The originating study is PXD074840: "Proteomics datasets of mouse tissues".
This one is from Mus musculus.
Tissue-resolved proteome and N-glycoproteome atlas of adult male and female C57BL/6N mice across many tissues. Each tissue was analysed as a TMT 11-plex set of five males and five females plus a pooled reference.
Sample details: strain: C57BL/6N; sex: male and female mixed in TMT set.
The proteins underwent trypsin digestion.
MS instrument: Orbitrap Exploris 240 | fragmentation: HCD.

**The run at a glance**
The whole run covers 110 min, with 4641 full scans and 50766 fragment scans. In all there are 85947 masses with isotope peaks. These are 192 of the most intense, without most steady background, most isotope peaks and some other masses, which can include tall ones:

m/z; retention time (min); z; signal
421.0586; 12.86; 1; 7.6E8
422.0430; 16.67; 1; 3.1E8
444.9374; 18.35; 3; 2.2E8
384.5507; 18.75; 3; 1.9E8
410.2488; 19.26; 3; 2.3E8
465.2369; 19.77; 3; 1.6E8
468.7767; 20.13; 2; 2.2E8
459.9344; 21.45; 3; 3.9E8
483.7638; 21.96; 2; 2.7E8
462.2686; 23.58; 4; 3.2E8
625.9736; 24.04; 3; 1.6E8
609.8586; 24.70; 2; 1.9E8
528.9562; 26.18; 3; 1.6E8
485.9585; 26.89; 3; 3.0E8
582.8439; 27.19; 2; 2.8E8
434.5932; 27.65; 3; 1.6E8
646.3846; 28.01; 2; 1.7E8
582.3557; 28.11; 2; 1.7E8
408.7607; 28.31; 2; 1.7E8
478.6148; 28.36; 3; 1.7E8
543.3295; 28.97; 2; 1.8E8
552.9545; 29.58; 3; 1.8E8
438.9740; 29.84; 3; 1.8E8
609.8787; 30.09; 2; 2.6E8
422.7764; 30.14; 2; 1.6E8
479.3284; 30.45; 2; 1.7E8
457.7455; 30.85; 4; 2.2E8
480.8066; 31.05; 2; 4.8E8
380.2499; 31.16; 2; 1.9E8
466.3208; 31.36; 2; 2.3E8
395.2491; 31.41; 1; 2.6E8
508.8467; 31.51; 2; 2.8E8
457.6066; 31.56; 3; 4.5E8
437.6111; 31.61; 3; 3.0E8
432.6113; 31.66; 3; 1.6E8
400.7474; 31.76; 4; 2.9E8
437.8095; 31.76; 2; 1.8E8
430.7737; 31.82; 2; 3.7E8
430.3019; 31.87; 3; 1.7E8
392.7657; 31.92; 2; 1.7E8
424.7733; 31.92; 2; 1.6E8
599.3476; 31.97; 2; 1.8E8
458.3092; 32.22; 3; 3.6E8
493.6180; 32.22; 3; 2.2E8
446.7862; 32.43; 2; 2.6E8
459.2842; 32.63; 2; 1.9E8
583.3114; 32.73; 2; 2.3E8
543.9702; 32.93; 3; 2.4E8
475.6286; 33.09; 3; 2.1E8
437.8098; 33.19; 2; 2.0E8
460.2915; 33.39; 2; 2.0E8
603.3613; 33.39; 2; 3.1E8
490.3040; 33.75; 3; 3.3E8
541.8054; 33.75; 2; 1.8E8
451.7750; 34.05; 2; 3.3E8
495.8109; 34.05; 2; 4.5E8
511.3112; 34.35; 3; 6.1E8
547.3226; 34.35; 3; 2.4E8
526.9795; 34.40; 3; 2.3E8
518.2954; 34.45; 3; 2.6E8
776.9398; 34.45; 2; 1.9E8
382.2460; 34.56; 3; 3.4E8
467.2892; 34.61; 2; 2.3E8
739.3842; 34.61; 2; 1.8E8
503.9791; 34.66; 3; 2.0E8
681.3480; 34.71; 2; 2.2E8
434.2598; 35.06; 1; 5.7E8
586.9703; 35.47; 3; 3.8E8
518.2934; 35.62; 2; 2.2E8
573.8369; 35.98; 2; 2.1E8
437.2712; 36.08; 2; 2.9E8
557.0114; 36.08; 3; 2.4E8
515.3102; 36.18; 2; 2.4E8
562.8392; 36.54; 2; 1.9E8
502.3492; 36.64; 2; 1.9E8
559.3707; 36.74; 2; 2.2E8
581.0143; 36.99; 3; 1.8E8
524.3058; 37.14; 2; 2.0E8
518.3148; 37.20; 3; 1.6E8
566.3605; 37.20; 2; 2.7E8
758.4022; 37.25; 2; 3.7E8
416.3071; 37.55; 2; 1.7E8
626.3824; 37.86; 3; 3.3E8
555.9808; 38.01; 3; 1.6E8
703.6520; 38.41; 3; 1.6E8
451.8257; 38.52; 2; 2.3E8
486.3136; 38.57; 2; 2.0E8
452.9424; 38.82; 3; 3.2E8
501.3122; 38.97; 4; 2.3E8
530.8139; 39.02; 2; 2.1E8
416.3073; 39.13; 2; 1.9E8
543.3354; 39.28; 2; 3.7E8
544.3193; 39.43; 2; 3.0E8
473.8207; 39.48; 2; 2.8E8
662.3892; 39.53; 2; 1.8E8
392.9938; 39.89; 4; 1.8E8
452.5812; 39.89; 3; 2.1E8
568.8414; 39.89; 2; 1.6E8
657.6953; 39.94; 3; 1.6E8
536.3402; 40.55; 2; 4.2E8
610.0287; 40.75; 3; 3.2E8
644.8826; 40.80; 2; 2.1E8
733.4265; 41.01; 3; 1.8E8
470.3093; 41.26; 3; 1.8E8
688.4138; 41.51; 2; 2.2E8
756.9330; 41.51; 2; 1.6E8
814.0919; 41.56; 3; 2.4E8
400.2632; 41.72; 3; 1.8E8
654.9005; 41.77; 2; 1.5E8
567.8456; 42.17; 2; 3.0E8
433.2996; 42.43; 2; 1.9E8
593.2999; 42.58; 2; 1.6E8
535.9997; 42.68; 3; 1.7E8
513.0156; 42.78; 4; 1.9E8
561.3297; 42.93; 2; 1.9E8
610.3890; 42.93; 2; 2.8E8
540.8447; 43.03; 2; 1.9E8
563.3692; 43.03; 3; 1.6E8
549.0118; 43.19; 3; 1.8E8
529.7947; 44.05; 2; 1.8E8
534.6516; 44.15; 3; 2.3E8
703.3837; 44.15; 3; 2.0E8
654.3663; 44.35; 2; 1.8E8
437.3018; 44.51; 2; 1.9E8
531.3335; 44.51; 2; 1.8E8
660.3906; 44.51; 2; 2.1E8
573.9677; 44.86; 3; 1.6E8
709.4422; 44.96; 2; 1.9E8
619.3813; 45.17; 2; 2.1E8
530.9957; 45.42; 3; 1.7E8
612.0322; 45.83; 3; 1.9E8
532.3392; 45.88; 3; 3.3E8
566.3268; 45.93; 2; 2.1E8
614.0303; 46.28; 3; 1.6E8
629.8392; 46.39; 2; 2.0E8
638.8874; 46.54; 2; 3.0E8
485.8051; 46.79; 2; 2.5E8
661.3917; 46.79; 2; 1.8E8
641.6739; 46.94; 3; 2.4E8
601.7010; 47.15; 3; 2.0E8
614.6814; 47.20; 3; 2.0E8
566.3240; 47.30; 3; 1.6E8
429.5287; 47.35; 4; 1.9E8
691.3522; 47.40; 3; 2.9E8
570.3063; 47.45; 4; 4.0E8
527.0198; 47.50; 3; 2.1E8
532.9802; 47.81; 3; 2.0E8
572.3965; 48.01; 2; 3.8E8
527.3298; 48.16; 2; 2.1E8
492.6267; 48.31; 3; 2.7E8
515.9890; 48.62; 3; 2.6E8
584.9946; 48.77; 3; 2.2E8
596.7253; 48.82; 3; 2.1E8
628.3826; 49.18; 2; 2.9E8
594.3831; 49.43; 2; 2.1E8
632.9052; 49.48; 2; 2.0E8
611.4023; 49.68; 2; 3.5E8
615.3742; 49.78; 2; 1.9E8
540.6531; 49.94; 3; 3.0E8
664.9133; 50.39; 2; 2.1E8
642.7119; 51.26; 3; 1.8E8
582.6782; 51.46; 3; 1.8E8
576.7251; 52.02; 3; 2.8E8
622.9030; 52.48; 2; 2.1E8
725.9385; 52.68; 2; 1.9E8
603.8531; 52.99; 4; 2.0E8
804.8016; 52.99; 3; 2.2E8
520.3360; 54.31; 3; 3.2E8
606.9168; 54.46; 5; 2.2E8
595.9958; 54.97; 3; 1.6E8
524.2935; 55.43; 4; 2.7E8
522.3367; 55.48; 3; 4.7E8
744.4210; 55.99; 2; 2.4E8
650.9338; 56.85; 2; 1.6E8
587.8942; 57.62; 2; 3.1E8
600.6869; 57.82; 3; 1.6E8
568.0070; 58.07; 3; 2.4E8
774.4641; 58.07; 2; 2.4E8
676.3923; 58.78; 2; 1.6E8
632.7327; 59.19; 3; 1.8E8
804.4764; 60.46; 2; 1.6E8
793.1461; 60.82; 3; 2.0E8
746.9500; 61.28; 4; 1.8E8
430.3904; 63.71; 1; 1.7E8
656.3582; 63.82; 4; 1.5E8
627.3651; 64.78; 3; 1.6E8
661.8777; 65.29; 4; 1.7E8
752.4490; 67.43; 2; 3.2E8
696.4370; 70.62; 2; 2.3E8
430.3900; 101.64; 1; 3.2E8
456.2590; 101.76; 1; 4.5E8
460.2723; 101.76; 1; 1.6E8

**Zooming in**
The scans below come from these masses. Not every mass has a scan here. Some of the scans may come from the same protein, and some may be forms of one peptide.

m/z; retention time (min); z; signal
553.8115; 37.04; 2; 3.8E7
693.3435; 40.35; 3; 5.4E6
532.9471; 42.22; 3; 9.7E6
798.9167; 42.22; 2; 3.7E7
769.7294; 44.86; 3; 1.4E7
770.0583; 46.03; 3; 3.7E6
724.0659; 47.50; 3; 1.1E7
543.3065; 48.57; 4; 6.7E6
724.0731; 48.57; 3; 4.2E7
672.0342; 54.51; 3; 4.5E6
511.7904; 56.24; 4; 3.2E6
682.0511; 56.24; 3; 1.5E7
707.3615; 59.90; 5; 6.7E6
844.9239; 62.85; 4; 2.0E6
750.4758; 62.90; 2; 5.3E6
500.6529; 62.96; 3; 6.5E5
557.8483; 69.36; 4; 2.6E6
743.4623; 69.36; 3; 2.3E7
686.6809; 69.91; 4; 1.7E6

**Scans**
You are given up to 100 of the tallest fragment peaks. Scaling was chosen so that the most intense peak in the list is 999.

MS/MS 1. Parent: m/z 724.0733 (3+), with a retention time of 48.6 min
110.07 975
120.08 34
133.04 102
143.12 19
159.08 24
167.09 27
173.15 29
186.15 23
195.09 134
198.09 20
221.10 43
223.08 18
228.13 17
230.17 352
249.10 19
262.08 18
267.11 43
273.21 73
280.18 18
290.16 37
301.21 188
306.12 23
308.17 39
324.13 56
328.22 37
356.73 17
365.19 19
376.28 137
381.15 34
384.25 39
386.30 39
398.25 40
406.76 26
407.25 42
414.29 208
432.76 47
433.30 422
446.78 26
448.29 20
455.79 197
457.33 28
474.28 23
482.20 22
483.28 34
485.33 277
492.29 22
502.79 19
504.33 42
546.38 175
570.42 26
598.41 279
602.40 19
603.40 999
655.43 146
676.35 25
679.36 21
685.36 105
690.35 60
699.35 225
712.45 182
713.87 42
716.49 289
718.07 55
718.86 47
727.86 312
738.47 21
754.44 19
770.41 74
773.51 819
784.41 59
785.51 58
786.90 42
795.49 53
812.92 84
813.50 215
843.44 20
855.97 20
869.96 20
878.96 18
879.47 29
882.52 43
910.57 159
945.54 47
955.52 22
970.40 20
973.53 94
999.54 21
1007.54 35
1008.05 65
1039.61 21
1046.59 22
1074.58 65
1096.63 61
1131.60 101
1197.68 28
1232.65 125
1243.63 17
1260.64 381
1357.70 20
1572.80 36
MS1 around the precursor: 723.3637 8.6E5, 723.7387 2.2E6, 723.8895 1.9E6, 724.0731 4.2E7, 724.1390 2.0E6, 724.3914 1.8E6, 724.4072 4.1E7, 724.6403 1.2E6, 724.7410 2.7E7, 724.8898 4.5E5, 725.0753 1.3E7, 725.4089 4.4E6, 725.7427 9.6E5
Peak assignments:
110.07,imm. H
133.04,imm. C(cam)
159.08,GT internal
167.09,HG-CO internal
195.09,HG internal
228.13,LGG internal
230.17,cleaved tag
249.10,EH-H2O internal
262.08,TC[Carbamidomethyl] internal
267.11,EH internal
273.21,a1
301.21,b1
306.12,GEH-H2O internal
308.17,HGI internal
324.13,GEH internal
365.19,HGIG internal
376.28,y1
381.15,GEHG internal
386.30,a2
414.29,b2
433.30,y2
455.79,y7^2
457.33,a3
485.33,b3
546.38,y3
570.42,a4
598.41,b4
603.40,y4
655.43,b5
679.36,y11^2
690.35,b12-H2O^2
699.35,b12^2
712.45,b6
716.49,y5
718.07,precursor-H2O^3
718.86,b13-H2O^2
727.86,b13^2
773.51,y6
784.41,b14^2
785.51,a7
786.90,y14^2
795.49,b7-H2O
812.92,b15^2
813.50,b7
843.44,y15^2
869.96,y16-H2O^2
878.96,y16^2
879.47,y16^2 isotope
910.57,y7
945.54,a8
955.52,b8-H2O
973.53,b8
1039.61,y8
1046.59,a9
1074.58,b9
1096.63,y9
1131.60,b10
1197.68,y10
1232.65,a11
1260.64,b11
1357.70,y11
1572.80,y14
Best match: [TMT6plex]-ALALGGTC[Carbamidomethyl]TGEHGIGLGK[TMT6plex] (99%)

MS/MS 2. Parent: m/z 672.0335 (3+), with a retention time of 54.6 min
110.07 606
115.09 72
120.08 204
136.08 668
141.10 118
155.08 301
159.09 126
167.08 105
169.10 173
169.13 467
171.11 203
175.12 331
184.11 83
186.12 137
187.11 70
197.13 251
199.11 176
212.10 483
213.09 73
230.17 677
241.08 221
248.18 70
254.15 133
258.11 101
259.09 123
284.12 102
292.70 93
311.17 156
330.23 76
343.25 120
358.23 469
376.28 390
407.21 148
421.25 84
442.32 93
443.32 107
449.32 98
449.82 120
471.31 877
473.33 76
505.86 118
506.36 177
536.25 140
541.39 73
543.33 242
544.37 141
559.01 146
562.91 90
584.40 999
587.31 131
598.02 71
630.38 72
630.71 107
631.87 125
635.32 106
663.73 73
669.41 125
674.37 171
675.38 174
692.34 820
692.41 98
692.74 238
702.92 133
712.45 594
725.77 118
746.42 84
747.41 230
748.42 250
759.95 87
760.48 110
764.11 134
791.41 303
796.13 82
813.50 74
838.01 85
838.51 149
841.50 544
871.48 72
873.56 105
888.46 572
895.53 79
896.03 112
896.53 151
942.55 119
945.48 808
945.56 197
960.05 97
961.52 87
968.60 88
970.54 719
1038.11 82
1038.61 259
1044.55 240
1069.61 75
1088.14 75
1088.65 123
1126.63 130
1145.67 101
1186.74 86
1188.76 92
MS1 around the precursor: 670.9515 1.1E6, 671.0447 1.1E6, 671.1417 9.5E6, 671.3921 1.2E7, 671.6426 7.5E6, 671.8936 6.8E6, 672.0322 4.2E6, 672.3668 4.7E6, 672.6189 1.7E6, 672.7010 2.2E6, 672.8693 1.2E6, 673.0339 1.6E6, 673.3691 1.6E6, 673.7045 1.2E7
Peak assignments:
175.12,y1
230.17,cleaved tag
254.15,VGP internal
311.17,GPVG internal
330.23,a1
358.23,b1
407.21,y3
443.32,a2
471.31,b2
536.25,y4
584.40,b3
635.32,y5
692.34,y6
712.45,b4
791.41,y7
813.50,a5
841.50,b5
888.46,y8
942.55,a6
945.48,y9
970.54,b6
1044.55,y10
1069.61,b7
1126.63,b8
Best match: [TMT6plex]-QLLQEEVGPVGVETMR (99%)

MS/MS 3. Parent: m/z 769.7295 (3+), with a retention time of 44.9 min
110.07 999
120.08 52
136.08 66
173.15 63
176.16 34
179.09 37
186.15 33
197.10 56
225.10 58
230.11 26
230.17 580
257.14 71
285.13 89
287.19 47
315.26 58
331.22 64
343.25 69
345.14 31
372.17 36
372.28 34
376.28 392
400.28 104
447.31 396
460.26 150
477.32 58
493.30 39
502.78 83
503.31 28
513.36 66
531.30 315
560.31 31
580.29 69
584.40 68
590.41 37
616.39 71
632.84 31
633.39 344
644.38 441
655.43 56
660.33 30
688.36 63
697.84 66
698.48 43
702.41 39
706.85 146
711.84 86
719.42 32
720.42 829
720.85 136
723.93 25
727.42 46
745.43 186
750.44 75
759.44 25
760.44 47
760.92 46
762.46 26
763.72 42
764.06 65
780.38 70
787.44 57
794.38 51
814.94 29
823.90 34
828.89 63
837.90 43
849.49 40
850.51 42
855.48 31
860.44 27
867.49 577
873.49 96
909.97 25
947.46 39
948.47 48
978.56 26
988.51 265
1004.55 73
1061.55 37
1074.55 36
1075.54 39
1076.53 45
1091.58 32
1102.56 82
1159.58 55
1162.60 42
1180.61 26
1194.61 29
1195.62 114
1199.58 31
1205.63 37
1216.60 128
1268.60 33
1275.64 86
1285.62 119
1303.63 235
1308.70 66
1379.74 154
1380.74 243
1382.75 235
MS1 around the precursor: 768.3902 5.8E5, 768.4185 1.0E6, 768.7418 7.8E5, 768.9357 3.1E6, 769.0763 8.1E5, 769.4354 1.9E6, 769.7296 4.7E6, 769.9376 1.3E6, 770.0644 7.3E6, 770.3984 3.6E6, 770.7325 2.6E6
Peak assignments:
110.07,imm. H
120.08,imm. F
197.10,SH-CO internal
225.10,SH internal
230.11,TQ internal
230.17,cleaved tag
257.14,HF-CO internal
285.13,HF internal
331.22,b1
345.14,TQD internal
372.17,SHF internal
376.28,y1
447.31,y2
460.26,b2
502.78,y6^2
531.30,b3
616.39,a4
633.39,y3
644.38,b4
702.41,y4-H2O
711.84,b12-H2O^2
720.42,y4
720.85,b12^2
727.42,b5-H2O
745.43,b5
763.72,precursor-H2O^3
764.06,precursor-NH3^3
794.38,b13^2
823.90,y13-NH3^2
828.89,b14-H2O^2
837.90,b14^2
855.48,b6-H2O
867.49,y5
873.49,b6
988.51,b7
1004.55,y6
1074.55,y7-NH3
1091.58,y7
1102.56,b8
1159.58,b9
1199.58,b10-NH3
1205.63,y9
1216.60,b10
1275.64,a11
1285.62,b11-H2O
1303.63,b11
Best match: [TMT6plex]-TEAITQDNGGSHFSWAK[TMT6plex] (99%)

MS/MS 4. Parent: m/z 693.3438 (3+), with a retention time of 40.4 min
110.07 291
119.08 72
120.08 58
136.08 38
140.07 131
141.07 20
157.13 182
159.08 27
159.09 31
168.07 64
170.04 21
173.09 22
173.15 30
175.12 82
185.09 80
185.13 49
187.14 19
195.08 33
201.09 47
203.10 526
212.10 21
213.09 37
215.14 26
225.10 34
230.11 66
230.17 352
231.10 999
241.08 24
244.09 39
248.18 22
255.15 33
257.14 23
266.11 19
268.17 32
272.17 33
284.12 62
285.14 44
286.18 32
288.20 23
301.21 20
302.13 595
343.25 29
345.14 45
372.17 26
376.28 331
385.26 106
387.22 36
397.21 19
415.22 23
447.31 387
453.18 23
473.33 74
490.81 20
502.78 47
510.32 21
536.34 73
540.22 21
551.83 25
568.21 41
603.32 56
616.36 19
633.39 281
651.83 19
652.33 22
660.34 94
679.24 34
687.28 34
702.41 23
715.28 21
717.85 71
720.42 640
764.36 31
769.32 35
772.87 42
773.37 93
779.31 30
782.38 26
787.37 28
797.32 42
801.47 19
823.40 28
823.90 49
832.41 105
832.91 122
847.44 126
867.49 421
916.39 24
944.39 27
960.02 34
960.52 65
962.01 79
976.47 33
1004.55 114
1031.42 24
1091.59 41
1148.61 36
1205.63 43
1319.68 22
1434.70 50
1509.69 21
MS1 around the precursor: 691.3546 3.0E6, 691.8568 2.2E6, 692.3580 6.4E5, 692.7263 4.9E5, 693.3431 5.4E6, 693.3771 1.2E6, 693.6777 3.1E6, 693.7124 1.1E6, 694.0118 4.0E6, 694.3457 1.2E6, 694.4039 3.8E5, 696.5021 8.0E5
Against scan 3, this peptide measures about 229.16 Da lighter. Shared peaks include that scan's y2, y3, y4, y5, y6, y6^2, y7 and y9. Shifted by that mass: scan 3's b2 to 231.10, b3 to 302.13, b4 to 415.22.
Peak assignments:
110.07,imm. H
120.08,imm. F
157.13,AI-CO internal
159.09,imm. W
173.09,EA-CO internal
185.13,AI internal
187.14,IT-CO internal
201.09,EA internal
203.10,a2
212.10,TQ-H2O internal
213.09,b2-H2O
215.14,IT internal
225.10,SH internal
230.11,TQ internal
230.17,cleaved tag
231.10,b2
244.09,QD internal
257.14,HF-CO internal
268.17,AIT-H2O internal
284.12,b3-H2O
285.14,HF internal
286.18,AIT internal
302.13,b3
345.14,TQD internal
372.17,SHF internal
376.28,y1
387.22,a4
397.21,b4-H2O
415.22,b4
447.31,y2
502.78,y6^2
603.32,y9^2
633.39,y3
651.83,y10-NH3^2
652.33,y10-NH3^2 isotope
660.34,y10^2
702.41,y4-H2O
717.85,y11^2
720.42,y4
772.87,y12-H2O^2
773.37,y12-NH3^2
823.40,y13-H2O^2
823.90,y13-NH3^2
832.41,y13^2
832.91,y13^2 isotope
867.49,y5
1004.55,y6
1091.59,y7
1148.61,y8
1205.63,y9
1319.68,y10
1434.70,y11
Best match: TEAITQDNGGSHFSWAK[TMT6plex] (99%)

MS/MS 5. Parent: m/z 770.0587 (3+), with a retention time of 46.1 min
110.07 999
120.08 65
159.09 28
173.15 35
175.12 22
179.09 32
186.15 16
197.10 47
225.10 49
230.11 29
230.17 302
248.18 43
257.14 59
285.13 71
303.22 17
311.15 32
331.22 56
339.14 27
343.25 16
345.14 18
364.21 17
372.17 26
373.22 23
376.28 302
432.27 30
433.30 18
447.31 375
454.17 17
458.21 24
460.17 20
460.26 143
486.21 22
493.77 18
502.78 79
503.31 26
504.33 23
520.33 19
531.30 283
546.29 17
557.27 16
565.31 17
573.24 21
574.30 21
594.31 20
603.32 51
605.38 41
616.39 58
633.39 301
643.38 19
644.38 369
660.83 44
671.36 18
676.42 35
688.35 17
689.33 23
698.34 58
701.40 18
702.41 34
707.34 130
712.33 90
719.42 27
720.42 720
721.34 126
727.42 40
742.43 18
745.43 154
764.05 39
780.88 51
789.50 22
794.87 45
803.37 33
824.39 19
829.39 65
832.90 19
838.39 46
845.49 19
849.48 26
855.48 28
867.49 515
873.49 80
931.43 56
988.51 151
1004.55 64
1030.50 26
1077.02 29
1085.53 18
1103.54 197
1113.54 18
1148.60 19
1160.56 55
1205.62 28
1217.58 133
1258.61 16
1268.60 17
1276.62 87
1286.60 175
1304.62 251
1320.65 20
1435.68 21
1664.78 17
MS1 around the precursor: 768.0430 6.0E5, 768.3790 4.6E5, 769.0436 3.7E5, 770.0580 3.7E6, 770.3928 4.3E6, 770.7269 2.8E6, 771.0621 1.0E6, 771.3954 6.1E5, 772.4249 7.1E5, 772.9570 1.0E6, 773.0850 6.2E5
Against scan 3, this peptide measures about 0.99 Da heavier. The peaks in common include that scan's y1, y2, y3, y4, y5, y6, y6^2 and y9. Shifted by that mass, divided by the ion's charge: that scan's b8 to 1103.54, b9 to 1160.56, b10 to 1217.58, b11 to 1304.62, b12^2 to 721.34.
Peak assignments:
110.07,imm. H
120.08,imm. F
159.09,imm. W
197.10,SH-CO internal
225.10,SH internal
230.11,TQ internal
230.17,cleaved tag
257.14,HF-CO internal
285.13,HF internal
303.22,a1
331.22,b1
339.14,GGSH internal
345.14,TQD internal
372.17,SHF internal
376.28,y1
432.27,a2
447.31,y2
460.17,TQDN[Deamidated] internal
460.26,b2
493.77,y6-H2O^2
502.78,y6^2
503.31,a3
531.30,b3
594.31,y9-H2O^2
603.32,y9^2
616.39,a4
633.39,y3
644.38,b4
660.83,y10^2
702.41,y4-H2O
712.33,b12-H2O^2
720.42,y4
721.34,b12^2
727.42,b5-H2O
745.43,b5
764.05,precursor-H2O^3
794.87,b13^2
829.39,b14-H2O^2
832.90,y13^2
838.39,b14^2
845.49,a6
849.48,y5-H2O
855.48,b6-H2O
867.49,y5
873.49,b6
931.43,b15^2
988.51,b7
1004.55,y6
1085.53,b8-H2O
1103.54,b8
1148.60,y8
1160.56,b9
1205.62,y9
1217.58,b10
1276.62,a11
1286.60,b11-H2O
1304.62,b11
1320.65,y10
1435.68,y11
1664.78,y13
Best match: [TMT6plex]-TEAITQDN[Deamidated]GGSHFSWAK[TMT6plex] (99%)

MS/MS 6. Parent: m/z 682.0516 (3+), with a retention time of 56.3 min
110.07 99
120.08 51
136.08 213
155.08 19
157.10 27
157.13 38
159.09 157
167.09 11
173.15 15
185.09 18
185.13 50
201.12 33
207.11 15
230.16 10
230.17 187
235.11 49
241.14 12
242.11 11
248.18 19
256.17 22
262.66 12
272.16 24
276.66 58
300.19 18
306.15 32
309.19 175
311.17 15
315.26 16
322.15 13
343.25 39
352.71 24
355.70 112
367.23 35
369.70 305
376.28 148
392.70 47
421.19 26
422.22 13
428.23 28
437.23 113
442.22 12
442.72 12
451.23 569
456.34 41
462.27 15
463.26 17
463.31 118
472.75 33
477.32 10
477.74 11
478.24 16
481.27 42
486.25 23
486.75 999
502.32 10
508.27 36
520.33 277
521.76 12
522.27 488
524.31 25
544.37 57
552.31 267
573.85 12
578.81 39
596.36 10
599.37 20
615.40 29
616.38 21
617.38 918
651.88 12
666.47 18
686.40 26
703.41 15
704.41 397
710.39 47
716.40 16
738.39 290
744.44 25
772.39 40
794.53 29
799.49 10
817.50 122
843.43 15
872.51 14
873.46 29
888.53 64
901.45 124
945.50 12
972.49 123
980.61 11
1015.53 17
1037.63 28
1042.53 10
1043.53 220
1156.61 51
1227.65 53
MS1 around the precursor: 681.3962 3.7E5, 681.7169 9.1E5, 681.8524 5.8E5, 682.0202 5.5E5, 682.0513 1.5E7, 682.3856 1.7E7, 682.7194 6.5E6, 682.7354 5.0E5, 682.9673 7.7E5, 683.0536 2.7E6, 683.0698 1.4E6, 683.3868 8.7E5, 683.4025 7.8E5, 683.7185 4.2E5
Peak assignments:
110.07,imm. H
136.08,imm. Y
155.08,PG internal
157.10,SP-CO internal
157.13,AL-CO internal
159.09,imm. W
185.09,SP internal
185.13,AL internal
201.12,LS internal
207.11,YA-CO internal
230.17,cleaved tag
235.11,YA internal
241.14,b2^2
242.11,SPG internal
256.17,AAL internal
272.16,ALS internal
276.66,b3^2
300.19,y4-H2O^2
306.15,YAA internal
309.19,y4^2
352.71,y5^2
367.23,b1
369.70,b4^2
376.28,y1
421.19,AWY internal
442.22,b5-H2O^2
442.72,b5-NH3^2
451.23,b5^2
463.26,b2-H2O
463.31,y2
477.74,b6-H2O^2
478.24,b6-NH3^2
481.27,b2
486.75,b6^2
502.32,y3-H2O
520.33,y3
522.27,b7^2
524.31,a3
552.31,b3
578.81,b8^2
599.37,y4-H2O
617.38,y4
686.40,y5-H2O
704.41,y5
710.39,a4
738.39,b4
799.49,y6-H2O
817.50,y6
873.46,a5
888.53,y7
901.45,b5
972.49,b6
1015.53,a7
1043.53,b7
1156.61,b8
1227.65,b9
Best match: [TMT6plex]-HNAWYAALALSPGSK[TMT6plex] (99%)
Further peaks fit a co-eluting peptide: [TMT6plex]-LIPIQWGHQEAPAK[TMT6plex] (3+), giving b2 456.34, y3 544.37, y4 615.40, b4 666.47, y5 744.44, b5 794.53, y6 872.51, b6 980.61, b7 1037.63

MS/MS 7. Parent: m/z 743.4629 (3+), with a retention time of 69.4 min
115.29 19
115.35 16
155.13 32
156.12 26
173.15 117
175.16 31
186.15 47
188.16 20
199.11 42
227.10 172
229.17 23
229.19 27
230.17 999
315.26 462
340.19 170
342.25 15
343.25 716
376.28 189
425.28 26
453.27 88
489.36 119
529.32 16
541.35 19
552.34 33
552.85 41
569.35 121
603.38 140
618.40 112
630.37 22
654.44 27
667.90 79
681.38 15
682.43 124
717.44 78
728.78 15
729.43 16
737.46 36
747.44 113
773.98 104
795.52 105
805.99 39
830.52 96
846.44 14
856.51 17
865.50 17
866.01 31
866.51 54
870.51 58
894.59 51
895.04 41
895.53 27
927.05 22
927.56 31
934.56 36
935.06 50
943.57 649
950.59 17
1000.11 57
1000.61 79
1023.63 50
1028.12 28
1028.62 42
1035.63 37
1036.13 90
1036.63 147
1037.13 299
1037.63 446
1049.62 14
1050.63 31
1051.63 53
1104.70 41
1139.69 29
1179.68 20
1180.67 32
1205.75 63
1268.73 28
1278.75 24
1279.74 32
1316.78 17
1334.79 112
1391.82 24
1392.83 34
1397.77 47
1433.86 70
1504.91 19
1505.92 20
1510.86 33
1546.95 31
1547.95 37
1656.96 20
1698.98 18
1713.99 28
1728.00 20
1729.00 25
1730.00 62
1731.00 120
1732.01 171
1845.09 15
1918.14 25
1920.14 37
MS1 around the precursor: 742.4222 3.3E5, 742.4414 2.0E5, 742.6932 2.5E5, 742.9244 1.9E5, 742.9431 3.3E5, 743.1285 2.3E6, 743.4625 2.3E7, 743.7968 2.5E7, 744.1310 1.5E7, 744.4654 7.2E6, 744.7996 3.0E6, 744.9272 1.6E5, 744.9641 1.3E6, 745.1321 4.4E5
Peak assignments:
199.11,PE-CO internal
227.10,PE internal
230.17,cleaved tag
315.26,a1
340.19,PEI internal
343.25,b1
376.28,y1
453.27,PEIL internal
489.36,y2
541.35,a3
552.34,PEILV internal
552.85,y5^2
569.35,b3
603.38,y6^2
618.40,y3
654.44,a4
667.90,y7^2
681.38,PEILVE internal
682.43,b4
717.44,y8^2
729.43,y4-H2O
737.46,precursor-H2O^3
747.44,y4
773.98,y9^2
795.52,b5
805.99,b10^2
830.52,y10^2
870.51,b11^2
894.59,b6
895.04,y11^2
927.05,b12^2
927.56,b12^2 isotope
934.56,y12-H2O^2
935.06,y12-H2O^2 isotope
943.57,y12^2
1023.63,b7
1104.70,y5
1205.75,y6
1316.78,y7-H2O
1334.79,y7
1433.86,y8
1546.95,y9
1547.95,y9 isotope
Best match: [TMT6plex]-LPEILVETK[TMT6plex]EEIK[TMT6plex] (99%)

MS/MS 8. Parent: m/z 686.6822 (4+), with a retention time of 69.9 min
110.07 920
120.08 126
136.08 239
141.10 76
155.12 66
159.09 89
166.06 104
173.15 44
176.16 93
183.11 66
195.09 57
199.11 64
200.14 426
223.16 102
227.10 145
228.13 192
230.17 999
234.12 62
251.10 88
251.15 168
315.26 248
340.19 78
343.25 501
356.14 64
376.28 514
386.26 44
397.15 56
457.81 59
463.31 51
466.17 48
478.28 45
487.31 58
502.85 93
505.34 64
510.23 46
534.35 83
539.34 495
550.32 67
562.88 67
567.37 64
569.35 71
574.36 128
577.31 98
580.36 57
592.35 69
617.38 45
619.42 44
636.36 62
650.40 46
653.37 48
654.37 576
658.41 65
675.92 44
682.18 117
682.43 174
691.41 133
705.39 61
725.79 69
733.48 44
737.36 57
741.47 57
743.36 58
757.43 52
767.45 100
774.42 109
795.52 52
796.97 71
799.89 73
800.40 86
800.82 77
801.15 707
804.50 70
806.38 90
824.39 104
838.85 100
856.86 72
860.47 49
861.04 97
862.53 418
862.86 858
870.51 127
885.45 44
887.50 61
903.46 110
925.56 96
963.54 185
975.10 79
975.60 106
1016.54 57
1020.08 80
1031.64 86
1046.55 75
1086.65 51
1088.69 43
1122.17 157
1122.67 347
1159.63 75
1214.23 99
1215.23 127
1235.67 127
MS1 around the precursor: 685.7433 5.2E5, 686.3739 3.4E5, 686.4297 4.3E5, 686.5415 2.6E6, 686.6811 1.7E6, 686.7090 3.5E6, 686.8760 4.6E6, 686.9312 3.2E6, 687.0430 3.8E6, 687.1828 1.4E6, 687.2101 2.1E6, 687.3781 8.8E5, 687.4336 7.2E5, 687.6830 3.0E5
Relative to scan 7, the neutral mass is about 515.33 Da heavier. Shared peaks include scan 7's b1, b3, b4, b5, b11^2 and y1. Shifted by that mass, divided by the ion's charge: that scan's y6^2 to 861.04 (y9^2 here), y7^2 to 925.56 (y10^2 here), y8^2 to 975.10 (y11^2 here), y9^2 to 1031.64 (y12^2 here).
Peak assignments:
223.16,y2-H2O^2
230.17,cleaved tag
315.26,a1
340.19,PEI internal
343.25,b1
376.28,y1
463.31,y2
502.85,y5^2
534.35,y3
567.37,y6^2
569.35,b3
574.36,y9^3
617.38,y10^3
650.40,y11^3
682.18,precursor-H2O^4
682.43,b4
725.79,y13^3
741.47,b9^2
795.52,b5
801.15,y15^3
861.04,y9^2
870.51,b11^2
925.56,y10^2
975.10,y11^2
975.60,y11^2 isotope
1031.64,y12^2
Best match: [TMT6plex]-LPEILVETK[TMT6plex]EEIK[TMT6plex]ASK[TMT6plex] (99%)

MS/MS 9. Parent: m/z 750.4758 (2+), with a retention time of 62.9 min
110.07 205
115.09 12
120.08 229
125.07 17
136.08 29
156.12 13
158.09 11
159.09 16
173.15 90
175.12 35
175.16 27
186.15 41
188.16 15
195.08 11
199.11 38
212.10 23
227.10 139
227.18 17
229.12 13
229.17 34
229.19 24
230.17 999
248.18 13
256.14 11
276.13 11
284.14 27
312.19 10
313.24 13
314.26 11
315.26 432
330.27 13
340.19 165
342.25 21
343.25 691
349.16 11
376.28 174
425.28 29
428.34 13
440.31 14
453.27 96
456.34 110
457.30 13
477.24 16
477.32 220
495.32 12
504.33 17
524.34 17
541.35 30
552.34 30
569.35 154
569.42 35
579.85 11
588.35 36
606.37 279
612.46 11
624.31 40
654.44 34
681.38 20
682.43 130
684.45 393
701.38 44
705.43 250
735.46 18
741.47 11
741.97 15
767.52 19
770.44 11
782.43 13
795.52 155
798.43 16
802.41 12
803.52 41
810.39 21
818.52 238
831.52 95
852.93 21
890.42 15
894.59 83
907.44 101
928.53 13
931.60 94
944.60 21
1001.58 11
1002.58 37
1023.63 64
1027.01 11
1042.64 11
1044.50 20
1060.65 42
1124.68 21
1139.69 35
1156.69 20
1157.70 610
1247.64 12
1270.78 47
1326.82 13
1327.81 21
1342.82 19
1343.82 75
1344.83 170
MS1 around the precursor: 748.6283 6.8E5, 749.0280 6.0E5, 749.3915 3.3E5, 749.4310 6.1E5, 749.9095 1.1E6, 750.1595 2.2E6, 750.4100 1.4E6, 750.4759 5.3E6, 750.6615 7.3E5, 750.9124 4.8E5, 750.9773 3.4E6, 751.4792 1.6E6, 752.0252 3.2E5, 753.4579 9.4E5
Compared with scan 7, the neutral mass is about 728.43 Da lighter. Shared peaks include that scan's b1, b3, b4, b5, b6, b7 and y1. Moved by the same mass: scan 7's y6 to 477.32 (y2 here), y7 to 606.37 (y3 here), y8 to 705.43 (y4 here), y9 to 818.52 (y5 here).
Peak assignments:
199.11,PE-CO internal
227.10,PE internal
227.18,IL internal
229.12,VE internal
230.17,cleaved tag
315.26,a1
340.19,PEI internal
343.25,b1
376.28,y1
440.31,b2
453.27,PEIL internal
457.30,y6-H2O^2
477.32,y2
541.35,a3
552.34,PEILV internal
569.35,b3
588.35,y3-H2O
606.37,y3
654.44,a4
681.38,PEILVE internal
682.43,b4
705.43,y4
741.47,precursor-H2O^2
741.97,precursor-H2O^2 isotope
767.52,a5
795.52,b5
818.52,y5
894.59,b6
931.60,y6
1023.63,b7
1042.64,y7-H2O
1060.65,y7
1124.68,b8
1139.69,y8-H2O
1157.70,y8
Best match: [TMT6plex]-LPEILVETK[TMT6plex] (99%)
Further peaks fit a co-eluting peptide: [TMT6plex]-LIIDFIPNHTSDK[TMT6plex]HPWFQSSR (4+), giving y1 175.12, b2 456.34, y4 477.24, b3 569.42, y5 624.31, b4 684.45, y6 810.39, b5 831.52, y7 907.44, b6 944.60, y8 1044.50

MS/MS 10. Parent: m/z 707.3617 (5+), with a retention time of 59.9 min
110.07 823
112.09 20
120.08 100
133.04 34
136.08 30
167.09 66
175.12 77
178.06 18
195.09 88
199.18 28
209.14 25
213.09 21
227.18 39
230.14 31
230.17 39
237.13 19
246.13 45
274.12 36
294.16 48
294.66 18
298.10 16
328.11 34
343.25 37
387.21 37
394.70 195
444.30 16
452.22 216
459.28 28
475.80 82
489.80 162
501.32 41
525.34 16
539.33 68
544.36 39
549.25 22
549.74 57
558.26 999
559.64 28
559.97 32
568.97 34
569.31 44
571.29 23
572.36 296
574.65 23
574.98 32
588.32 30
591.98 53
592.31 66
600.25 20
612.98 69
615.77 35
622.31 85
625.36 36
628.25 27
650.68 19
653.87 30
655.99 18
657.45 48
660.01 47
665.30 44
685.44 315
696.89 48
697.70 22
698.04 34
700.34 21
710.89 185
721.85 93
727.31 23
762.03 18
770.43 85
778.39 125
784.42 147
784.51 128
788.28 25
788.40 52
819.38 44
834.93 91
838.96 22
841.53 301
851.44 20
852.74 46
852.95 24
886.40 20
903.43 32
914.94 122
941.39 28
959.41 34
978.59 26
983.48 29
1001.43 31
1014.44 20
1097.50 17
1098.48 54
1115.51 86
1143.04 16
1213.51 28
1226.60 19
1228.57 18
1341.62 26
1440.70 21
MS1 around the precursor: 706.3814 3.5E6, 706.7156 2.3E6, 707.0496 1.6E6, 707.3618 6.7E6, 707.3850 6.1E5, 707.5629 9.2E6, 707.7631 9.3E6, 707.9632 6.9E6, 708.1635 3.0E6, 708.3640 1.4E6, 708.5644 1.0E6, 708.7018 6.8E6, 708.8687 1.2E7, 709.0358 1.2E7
Peak assignments:
110.07,imm. H
112.09,imm. R-NH3
120.08,imm. F
133.04,imm. C(cam)
167.09,GH-CO internal
175.12,y1
195.09,GH internal
199.18,IL-CO internal
209.14,HV-CO internal
213.09,DP internal
227.18,IL internal
230.14,y3^2
230.17,cleaved tag
237.13,HV internal
246.13,C[Carbamidomethyl]I-CO internal
274.12,C[Carbamidomethyl]I internal
294.16,VGH internal
294.66,y4^2
298.10,HC[Carbamidomethyl] internal
328.11,DPD internal
343.25,b1
387.21,C[Carbamidomethyl]IL internal
394.70,y6^2
444.30,b2
452.22,y7^2
459.28,y3
489.80,b8^2
501.32,b3
539.33,b9^2
544.36,a4
549.25,y9-H2O^2
549.74,y9-NH3^2
558.26,y9^2
568.97,b15^3
569.31,b15^3 isotope
571.29,y4-NH3
572.36,b4
588.32,y4
615.77,y10^2
622.31,b16^3
625.36,b11^2
653.87,b12^2
655.99,y16^3
657.45,a5
660.01,b17^3
665.30,y11^2
685.44,b5
697.70,b18^3
698.04,b18^3 isotope
700.34,y5-NH3
710.89,b13^2
721.85,y12^2
762.03,y19^3
778.39,y13^2
784.42,b14^2
784.51,b6
788.40,y6
819.38,y21^3
834.93,y14^2
841.53,b7
852.95,b15^2
886.40,y7-NH3
903.43,y7
914.94,y15^2
978.59,b8
983.48,y16^2
1001.43,y8-NH3
1097.50,y9-H2O
1098.48,y9-NH3
1115.51,y9
1213.51,y10-NH3
1228.57,y21^2
Best match: [TMT6plex]-LTGAIVGHVGDGNFHC[Carbamidomethyl]ILLVDPDDAEEQRR (99%)

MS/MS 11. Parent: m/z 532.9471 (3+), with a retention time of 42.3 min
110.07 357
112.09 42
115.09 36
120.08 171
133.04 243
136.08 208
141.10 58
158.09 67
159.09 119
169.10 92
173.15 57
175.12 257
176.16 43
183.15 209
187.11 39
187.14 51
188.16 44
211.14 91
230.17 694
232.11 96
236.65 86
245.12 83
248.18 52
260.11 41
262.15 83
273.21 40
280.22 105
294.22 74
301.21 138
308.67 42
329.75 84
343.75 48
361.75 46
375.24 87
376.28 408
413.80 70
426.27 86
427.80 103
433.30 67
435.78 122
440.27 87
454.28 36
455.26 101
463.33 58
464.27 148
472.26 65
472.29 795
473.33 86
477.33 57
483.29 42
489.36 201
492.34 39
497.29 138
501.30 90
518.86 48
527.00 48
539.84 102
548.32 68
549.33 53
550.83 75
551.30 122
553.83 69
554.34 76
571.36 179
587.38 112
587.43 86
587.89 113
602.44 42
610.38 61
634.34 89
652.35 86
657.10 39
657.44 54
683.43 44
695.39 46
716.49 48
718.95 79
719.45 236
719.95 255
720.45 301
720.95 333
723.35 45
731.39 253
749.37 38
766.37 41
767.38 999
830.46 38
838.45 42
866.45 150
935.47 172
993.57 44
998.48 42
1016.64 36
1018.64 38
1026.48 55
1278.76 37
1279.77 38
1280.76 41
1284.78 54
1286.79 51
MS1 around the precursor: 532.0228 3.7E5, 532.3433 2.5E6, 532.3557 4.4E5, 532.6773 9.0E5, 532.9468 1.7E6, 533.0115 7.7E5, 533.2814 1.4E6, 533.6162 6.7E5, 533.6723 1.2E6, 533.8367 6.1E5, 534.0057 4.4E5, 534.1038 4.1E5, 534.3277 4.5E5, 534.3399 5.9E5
Peak assignments:
112.09,imm. R-NH3
133.04,imm. C(cam)
136.08,imm. Y
158.09,y1-NH3
175.12,y1
230.17,cleaved tag
236.65,y4^2
245.12,y2-NH3
262.15,y2
273.21,a1
301.21,b1
375.24,y3
454.28,y4-H2O
455.26,y4-NH3
464.27,b2
472.29,y4
551.30,b3
554.34,y5-NH3
571.36,y5
634.34,b4-H2O
652.35,b4
731.39,y6
749.37,b5-H2O
767.38,b5
830.46,y7
838.45,a6
866.45,b6
998.48,a7
1026.48,b7
Best match: [TMT6plex]-AYSTDVC[Carbamidomethyl]VPISR (99%)

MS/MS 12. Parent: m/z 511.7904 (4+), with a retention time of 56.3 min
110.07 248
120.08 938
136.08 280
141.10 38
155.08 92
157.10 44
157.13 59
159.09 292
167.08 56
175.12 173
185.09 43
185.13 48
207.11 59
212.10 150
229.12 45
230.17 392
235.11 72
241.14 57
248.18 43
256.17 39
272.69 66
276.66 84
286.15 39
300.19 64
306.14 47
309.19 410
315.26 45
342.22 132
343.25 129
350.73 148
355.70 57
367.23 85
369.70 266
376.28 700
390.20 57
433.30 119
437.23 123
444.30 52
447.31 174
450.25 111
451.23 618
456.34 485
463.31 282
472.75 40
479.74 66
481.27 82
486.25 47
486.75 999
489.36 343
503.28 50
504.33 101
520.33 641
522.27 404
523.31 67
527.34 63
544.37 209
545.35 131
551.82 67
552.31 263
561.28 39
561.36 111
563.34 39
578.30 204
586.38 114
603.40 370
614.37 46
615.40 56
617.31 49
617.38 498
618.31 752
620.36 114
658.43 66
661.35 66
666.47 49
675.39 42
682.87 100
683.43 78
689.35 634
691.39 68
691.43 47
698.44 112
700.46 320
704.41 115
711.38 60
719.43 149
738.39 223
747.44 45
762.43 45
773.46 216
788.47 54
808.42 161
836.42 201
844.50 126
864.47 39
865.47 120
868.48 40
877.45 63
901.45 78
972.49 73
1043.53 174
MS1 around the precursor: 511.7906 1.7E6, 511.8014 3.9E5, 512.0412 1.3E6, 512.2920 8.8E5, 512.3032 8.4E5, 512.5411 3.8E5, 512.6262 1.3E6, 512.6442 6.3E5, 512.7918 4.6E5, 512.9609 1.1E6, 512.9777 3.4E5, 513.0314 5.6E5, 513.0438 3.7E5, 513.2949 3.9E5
Same neutral mass as scan 6, in a different charge state and at about the same time. The peaks in common include scan 6's b7, b7^2, y1, y2, y3, y4, y4^2 and y5.
Peak assignments:
110.07,imm. H
136.08,imm. Y
155.08,PG internal
157.10,SP-CO internal
157.13,AL-CO internal
159.09,imm. W
167.08,SP-H2O internal
185.09,SP internal
185.13,AL internal
207.11,YA-CO internal
230.17,cleaved tag
235.11,YA internal
241.14,b2^2
256.17,AAL internal
276.66,b3^2
300.19,y4-H2O^2
306.14,YAA internal
309.19,y4^2
367.23,b1
369.70,b4^2
376.28,y1
451.23,b5^2
463.31,y2
481.27,b2
486.75,b6^2
520.33,y3
522.27,b7^2
552.31,b3
617.38,y4
704.41,y5
738.39,b4
901.45,b5
972.49,b6
1043.53,b7
Best match: [TMT6plex]-HNAWYAALALSPGSK[TMT6plex] (99%)
Further peaks fit a co-eluting peptide: [TMT6plex]-TLTIDAIQFQR (3+), giving y1 175.12, b2 444.30, y3 450.25, b3 545.35, y4 578.30, b4 658.43, y5 691.39, y6 762.43, b5 773.46, b6 844.50, y7 877.45

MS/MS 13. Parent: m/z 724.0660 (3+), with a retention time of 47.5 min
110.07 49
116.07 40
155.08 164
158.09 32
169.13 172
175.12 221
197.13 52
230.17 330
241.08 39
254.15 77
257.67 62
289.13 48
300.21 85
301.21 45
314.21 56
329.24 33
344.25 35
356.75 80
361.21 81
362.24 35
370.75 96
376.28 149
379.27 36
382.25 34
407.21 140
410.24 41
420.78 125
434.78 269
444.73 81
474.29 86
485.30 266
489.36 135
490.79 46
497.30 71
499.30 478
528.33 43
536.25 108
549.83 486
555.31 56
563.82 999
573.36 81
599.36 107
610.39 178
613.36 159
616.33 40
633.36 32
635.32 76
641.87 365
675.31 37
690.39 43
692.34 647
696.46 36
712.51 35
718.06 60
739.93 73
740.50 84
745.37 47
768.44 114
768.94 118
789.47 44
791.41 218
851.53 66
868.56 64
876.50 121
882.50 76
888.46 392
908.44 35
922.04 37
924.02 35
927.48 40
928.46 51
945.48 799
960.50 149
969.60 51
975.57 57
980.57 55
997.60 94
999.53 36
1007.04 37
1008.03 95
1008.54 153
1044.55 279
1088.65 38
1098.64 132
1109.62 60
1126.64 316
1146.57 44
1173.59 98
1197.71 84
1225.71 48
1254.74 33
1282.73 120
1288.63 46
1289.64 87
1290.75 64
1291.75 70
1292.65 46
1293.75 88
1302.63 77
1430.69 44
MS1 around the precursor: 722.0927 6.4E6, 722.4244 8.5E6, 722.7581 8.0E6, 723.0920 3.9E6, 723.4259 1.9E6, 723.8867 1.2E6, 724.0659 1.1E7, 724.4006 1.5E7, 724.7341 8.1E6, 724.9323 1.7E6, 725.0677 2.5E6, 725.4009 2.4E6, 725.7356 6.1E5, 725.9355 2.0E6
Relative to scan 2, the neutral mass is about 156.10 Da heavier. Recurring here: that scan's y3, y4, y5, y6, y7, y8, y9 and y10. Moved by the same mass: that scan's b3 to 740.50 (b4 here), b4 to 868.56 (b5 here), b5 to 997.60 (b6 here), b6 to 1126.64 (b7 here), b7 to 1225.71 (b8 here).
Peak assignments:
155.08,GP internal
158.09,y1-NH3
169.13,PV-CO internal
175.12,y1
197.13,PV internal
230.17,cleaved tag
254.15,VGP internal
257.67,b2^2
289.13,y2-NH3
314.21,b3^2
362.24,b4-NH3^2
370.75,b4^2
407.21,y3
434.78,b5^2
444.73,y8^2
490.79,b6-NH3^2
497.30,b2-NH3
499.30,b6^2
536.25,y4
555.31,b7-NH3^2
563.82,b7^2
610.39,b3-NH3
613.36,b8^2
633.36,b9-NH3^2
635.32,y5
641.87,b9^2
675.31,y6-NH3
690.39,b10^2
692.34,y6
712.51,a4
718.06,precursor-H2O^3
739.93,b11^2
740.50,b4
768.44,b12^2
768.94,b12^2 isotope
791.41,y7
851.53,b5-NH3
868.56,b5
882.50,b14^2
888.46,y8
924.02,b15-H2O^2
927.48,y9-H2O
928.46,y9-NH3
945.48,y9
969.60,a6
980.57,b6-NH3
997.60,b6
1044.55,y10
1098.64,a7
1109.62,b7-NH3
1126.64,b7
1173.59,y11
1197.71,a8
1225.71,b8
1282.73,b9
1302.63,y12
1430.69,y13
Best match: [TMT6plex]-RQLLQEEVGPVGVETMR (99%)

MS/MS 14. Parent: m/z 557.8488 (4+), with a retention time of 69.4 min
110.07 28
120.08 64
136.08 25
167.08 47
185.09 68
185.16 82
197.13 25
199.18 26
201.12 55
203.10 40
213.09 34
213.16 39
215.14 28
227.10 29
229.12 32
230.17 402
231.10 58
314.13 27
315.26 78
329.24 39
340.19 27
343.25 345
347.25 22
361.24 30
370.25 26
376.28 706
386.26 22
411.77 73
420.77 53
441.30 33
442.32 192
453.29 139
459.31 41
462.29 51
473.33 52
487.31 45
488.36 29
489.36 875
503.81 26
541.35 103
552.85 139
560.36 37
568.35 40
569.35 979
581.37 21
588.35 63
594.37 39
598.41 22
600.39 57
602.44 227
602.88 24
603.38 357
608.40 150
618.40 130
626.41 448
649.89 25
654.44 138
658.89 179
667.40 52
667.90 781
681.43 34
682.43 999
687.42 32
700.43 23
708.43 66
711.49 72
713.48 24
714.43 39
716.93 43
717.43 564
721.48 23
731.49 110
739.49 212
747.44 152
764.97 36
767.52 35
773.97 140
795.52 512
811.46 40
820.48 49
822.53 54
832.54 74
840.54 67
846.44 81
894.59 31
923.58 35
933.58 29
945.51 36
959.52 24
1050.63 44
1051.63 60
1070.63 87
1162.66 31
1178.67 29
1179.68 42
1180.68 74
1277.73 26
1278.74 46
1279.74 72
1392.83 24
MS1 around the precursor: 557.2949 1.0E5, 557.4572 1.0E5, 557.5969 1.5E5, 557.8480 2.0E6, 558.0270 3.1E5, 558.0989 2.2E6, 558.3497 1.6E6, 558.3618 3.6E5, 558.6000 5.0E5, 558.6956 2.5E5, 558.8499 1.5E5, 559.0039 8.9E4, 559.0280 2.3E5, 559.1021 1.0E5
Same neutral mass as scan 7, at another charge and at about the same time. Shared peaks include scan 7's y2, y3, y4, y5^2, y6^2, y7^2, y8^2 and y9^2.
Peak assignments:
185.16,LV-CO internal
201.12,VE-CO internal
203.10,ET-CO internal
213.09,ET-H2O internal
213.16,LV internal
227.10,PE internal
229.12,VE internal
230.17,cleaved tag
231.10,ET internal
315.26,a1
340.19,PEI internal
343.25,b1
376.28,y1
441.30,TK[TMT6plex]-H2O internal
459.31,TK[TMT6plex] internal
487.31,K[TMT6plex]E internal
489.36,y2
541.35,a3
552.85,y5^2
569.35,b3
588.35,ETK[TMT6plex] internal
594.37,y6-H2O^2
600.39,y3-H2O
603.38,y6^2
618.40,y3
654.44,a4
658.89,y7-H2O^2
667.90,y7^2
682.43,b4
687.42,VETK[TMT6plex] internal
708.43,y8-H2O^2
717.43,y8^2
747.44,y4
764.97,y9-H2O^2
767.52,a5
773.97,y9^2
795.52,b5
894.59,b6
Best match: [TMT6plex]-LPEILVETK[TMT6plex]EEIK[TMT6plex] (99%)

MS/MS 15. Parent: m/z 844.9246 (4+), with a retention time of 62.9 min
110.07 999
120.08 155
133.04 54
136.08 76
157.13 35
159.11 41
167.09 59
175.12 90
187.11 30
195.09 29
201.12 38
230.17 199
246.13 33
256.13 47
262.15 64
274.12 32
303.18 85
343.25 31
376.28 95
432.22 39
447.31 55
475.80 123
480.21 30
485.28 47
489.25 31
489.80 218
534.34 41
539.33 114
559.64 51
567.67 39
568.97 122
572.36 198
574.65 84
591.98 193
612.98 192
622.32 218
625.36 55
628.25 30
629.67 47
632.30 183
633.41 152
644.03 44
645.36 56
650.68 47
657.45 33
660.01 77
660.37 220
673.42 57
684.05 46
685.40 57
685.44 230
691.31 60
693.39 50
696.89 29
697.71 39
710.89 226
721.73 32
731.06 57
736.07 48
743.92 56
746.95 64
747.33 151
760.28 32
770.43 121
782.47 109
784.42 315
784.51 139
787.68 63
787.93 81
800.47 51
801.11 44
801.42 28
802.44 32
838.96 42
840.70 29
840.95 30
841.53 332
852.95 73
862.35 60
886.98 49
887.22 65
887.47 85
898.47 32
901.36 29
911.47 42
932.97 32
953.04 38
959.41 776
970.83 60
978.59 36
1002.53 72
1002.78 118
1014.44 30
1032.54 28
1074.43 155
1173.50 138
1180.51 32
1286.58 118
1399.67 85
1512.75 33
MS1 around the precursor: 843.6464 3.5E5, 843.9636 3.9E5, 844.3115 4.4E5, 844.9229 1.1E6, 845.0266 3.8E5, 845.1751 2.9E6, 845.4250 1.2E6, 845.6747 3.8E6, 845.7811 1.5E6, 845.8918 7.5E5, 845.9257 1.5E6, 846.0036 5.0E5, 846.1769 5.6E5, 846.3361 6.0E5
Against scan 10, this peptide measures about 156.10 Da lighter. Shared peaks include that scan's b13^2, b14^2, b15^2, b15^3, b16^3, b17^3, b18^3 and y1. Moved by the same mass: scan 10's y3 to 303.18 (y2 here), y4 to 432.22 (y3 here), y6 to 632.30 (y5 here), y7 to 747.33 (y6 here), y9 to 959.41 (y8 here).
Peak assignments:
110.07,imm. H
120.08,imm. F
133.04,imm. C(cam)
167.09,GH-CO internal
175.12,y1
195.09,GH internal
230.17,cleaved tag
246.13,C[Carbamidomethyl]I-CO internal
274.12,C[Carbamidomethyl]I internal
303.18,y2
343.25,b1
432.22,y3
480.21,y8^2
489.80,b8^2
539.33,b9^2
568.97,b15^3
572.36,b4
622.32,b16^3
625.36,b11^2
632.30,y5
657.45,a5
660.01,b17^3
685.44,b5
697.71,b18^3
710.89,b13^2
747.33,y6
784.42,b14^2
784.51,b6
841.53,b7
852.95,b15^2
862.35,y7
932.97,b16^2
959.41,y8
978.59,b8
1074.43,y9
1173.50,y10
1286.58,y11
1399.67,y12
1512.75,y13
Best match: [TMT6plex]-LTGAIVGHVGDGNFHC[Carbamidomethyl]ILLVDPDDAEEQR (99%)

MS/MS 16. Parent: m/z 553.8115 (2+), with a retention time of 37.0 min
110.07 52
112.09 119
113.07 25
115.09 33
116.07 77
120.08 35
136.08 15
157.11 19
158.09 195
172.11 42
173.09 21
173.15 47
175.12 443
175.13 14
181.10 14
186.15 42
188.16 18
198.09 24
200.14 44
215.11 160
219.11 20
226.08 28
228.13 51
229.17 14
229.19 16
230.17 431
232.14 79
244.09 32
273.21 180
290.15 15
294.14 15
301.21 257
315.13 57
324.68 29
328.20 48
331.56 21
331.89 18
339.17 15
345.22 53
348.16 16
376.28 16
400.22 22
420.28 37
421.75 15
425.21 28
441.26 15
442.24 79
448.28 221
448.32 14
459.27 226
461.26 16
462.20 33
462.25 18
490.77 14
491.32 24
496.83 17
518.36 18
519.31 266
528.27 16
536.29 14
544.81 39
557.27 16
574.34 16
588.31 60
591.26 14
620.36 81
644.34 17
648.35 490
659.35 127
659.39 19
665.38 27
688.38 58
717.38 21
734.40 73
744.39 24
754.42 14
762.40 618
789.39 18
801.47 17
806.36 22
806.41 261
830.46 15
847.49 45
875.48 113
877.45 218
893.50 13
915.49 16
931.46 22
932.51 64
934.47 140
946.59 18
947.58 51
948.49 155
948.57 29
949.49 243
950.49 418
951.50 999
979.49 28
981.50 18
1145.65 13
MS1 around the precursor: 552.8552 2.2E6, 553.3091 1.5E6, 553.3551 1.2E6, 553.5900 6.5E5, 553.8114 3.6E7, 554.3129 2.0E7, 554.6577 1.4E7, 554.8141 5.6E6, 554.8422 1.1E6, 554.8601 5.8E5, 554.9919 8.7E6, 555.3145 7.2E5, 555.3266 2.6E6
Peak assignments:
112.09,imm. R-NH3
120.08,imm. F
157.11,y1-H2O
158.09,y1-NH3
175.12,y1
200.14,NL-CO internal
215.11,y2-NH3
219.11,FA internal
226.08,EN-H2O internal
228.13,NL internal
230.17,cleaved tag
232.14,y2
244.09,EN internal
273.21,a1
301.21,b1
315.13,AEN internal
328.20,y3-NH3
345.22,y3
348.16,FAE internal
420.28,a2
441.26,y4-H2O
442.24,y4-NH3
448.28,b2
459.27,y4
462.20,FAEN internal
491.32,a3
519.31,b3
544.81,precursor-H2O^2
588.31,y5
620.36,a4
648.35,b4
659.35,y6
734.40,a5
744.39,b5-H2O
762.40,b5
789.39,y7-NH3
806.41,y7
847.49,a6
875.48,b6
932.51,b7
Best match: [TMT6plex]-AFAENLGR (99%)

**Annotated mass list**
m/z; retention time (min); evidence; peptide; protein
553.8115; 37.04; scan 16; [TMT6plex]-AFAENLGR; Ldhd
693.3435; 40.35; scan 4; TEAITQDNGGSHFSWAK[TMT6plex]; Ldhd
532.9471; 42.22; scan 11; [TMT6plex]-AYSTDVC[Carbamidomethyl]VPISR; Ldhd
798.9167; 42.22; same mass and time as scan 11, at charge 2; [TMT6plex]-AYSTDVC[Carbamidomethyl]VPISR; Ldhd
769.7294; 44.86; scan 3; [TMT6plex]-TEAITQDNGGSHFSWAK[TMT6plex]; Ldhd
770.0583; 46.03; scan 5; [TMT6plex]-TEAITQDN[Deamidated]GGSHFSWAK[TMT6plex]; Ldhd
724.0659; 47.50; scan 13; [TMT6plex]-RQLLQEEVGPVGVETMR; Ldhd
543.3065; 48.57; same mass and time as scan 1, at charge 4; [TMT6plex]-ALALGGTC[Carbamidomethyl]TGEHGIGLGK[TMT6plex]; Ldhd
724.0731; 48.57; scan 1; [TMT6plex]-ALALGGTC[Carbamidomethyl]TGEHGIGLGK[TMT6plex]; Ldhd
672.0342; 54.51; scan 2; [TMT6plex]-QLLQEEVGPVGVETMR; Ldhd
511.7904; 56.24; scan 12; [TMT6plex]-HNAWYAALALSPGSK[TMT6plex]; Ldhd
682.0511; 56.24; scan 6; [TMT6plex]-HNAWYAALALSPGSK[TMT6plex]; Ldhd
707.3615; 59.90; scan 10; [TMT6plex]-LTGAIVGHVGDGNFHC[Carbamidomethyl]ILLVDPDDAEEQRR; Ldhd
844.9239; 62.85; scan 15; [TMT6plex]-LTGAIVGHVGDGNFHC[Carbamidomethyl]ILLVDPDDAEEQR; Ldhd
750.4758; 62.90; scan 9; [TMT6plex]-LPEILVETK[TMT6plex]; Ldhd
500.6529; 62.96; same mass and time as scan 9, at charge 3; [TMT6plex]-LPEILVETK[TMT6plex]; Ldhd
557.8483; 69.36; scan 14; [TMT6plex]-LPEILVETK[TMT6plex]EEIK[TMT6plex]; Ldhd
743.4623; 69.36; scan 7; [TMT6plex]-LPEILVETK[TMT6plex]EEIK[TMT6plex]; Ldhd
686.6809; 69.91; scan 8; [TMT6plex]-LPEILVETK[TMT6plex]EEIK[TMT6plex]ASK[TMT6plex]; Ldhd

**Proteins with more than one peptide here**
- Scans 1, 2, 3, 4, 5, 6, 7, 8, 9, 10, 11, 12, 13, 14, 15 and 16: 12 peptides of Probable D-lactate dehydrogenase, mitochondrial (Ldhd, Q7TNG8). These scans cover residues 319-335, 348-420, 423-430 and 432-466 of its 484 residues.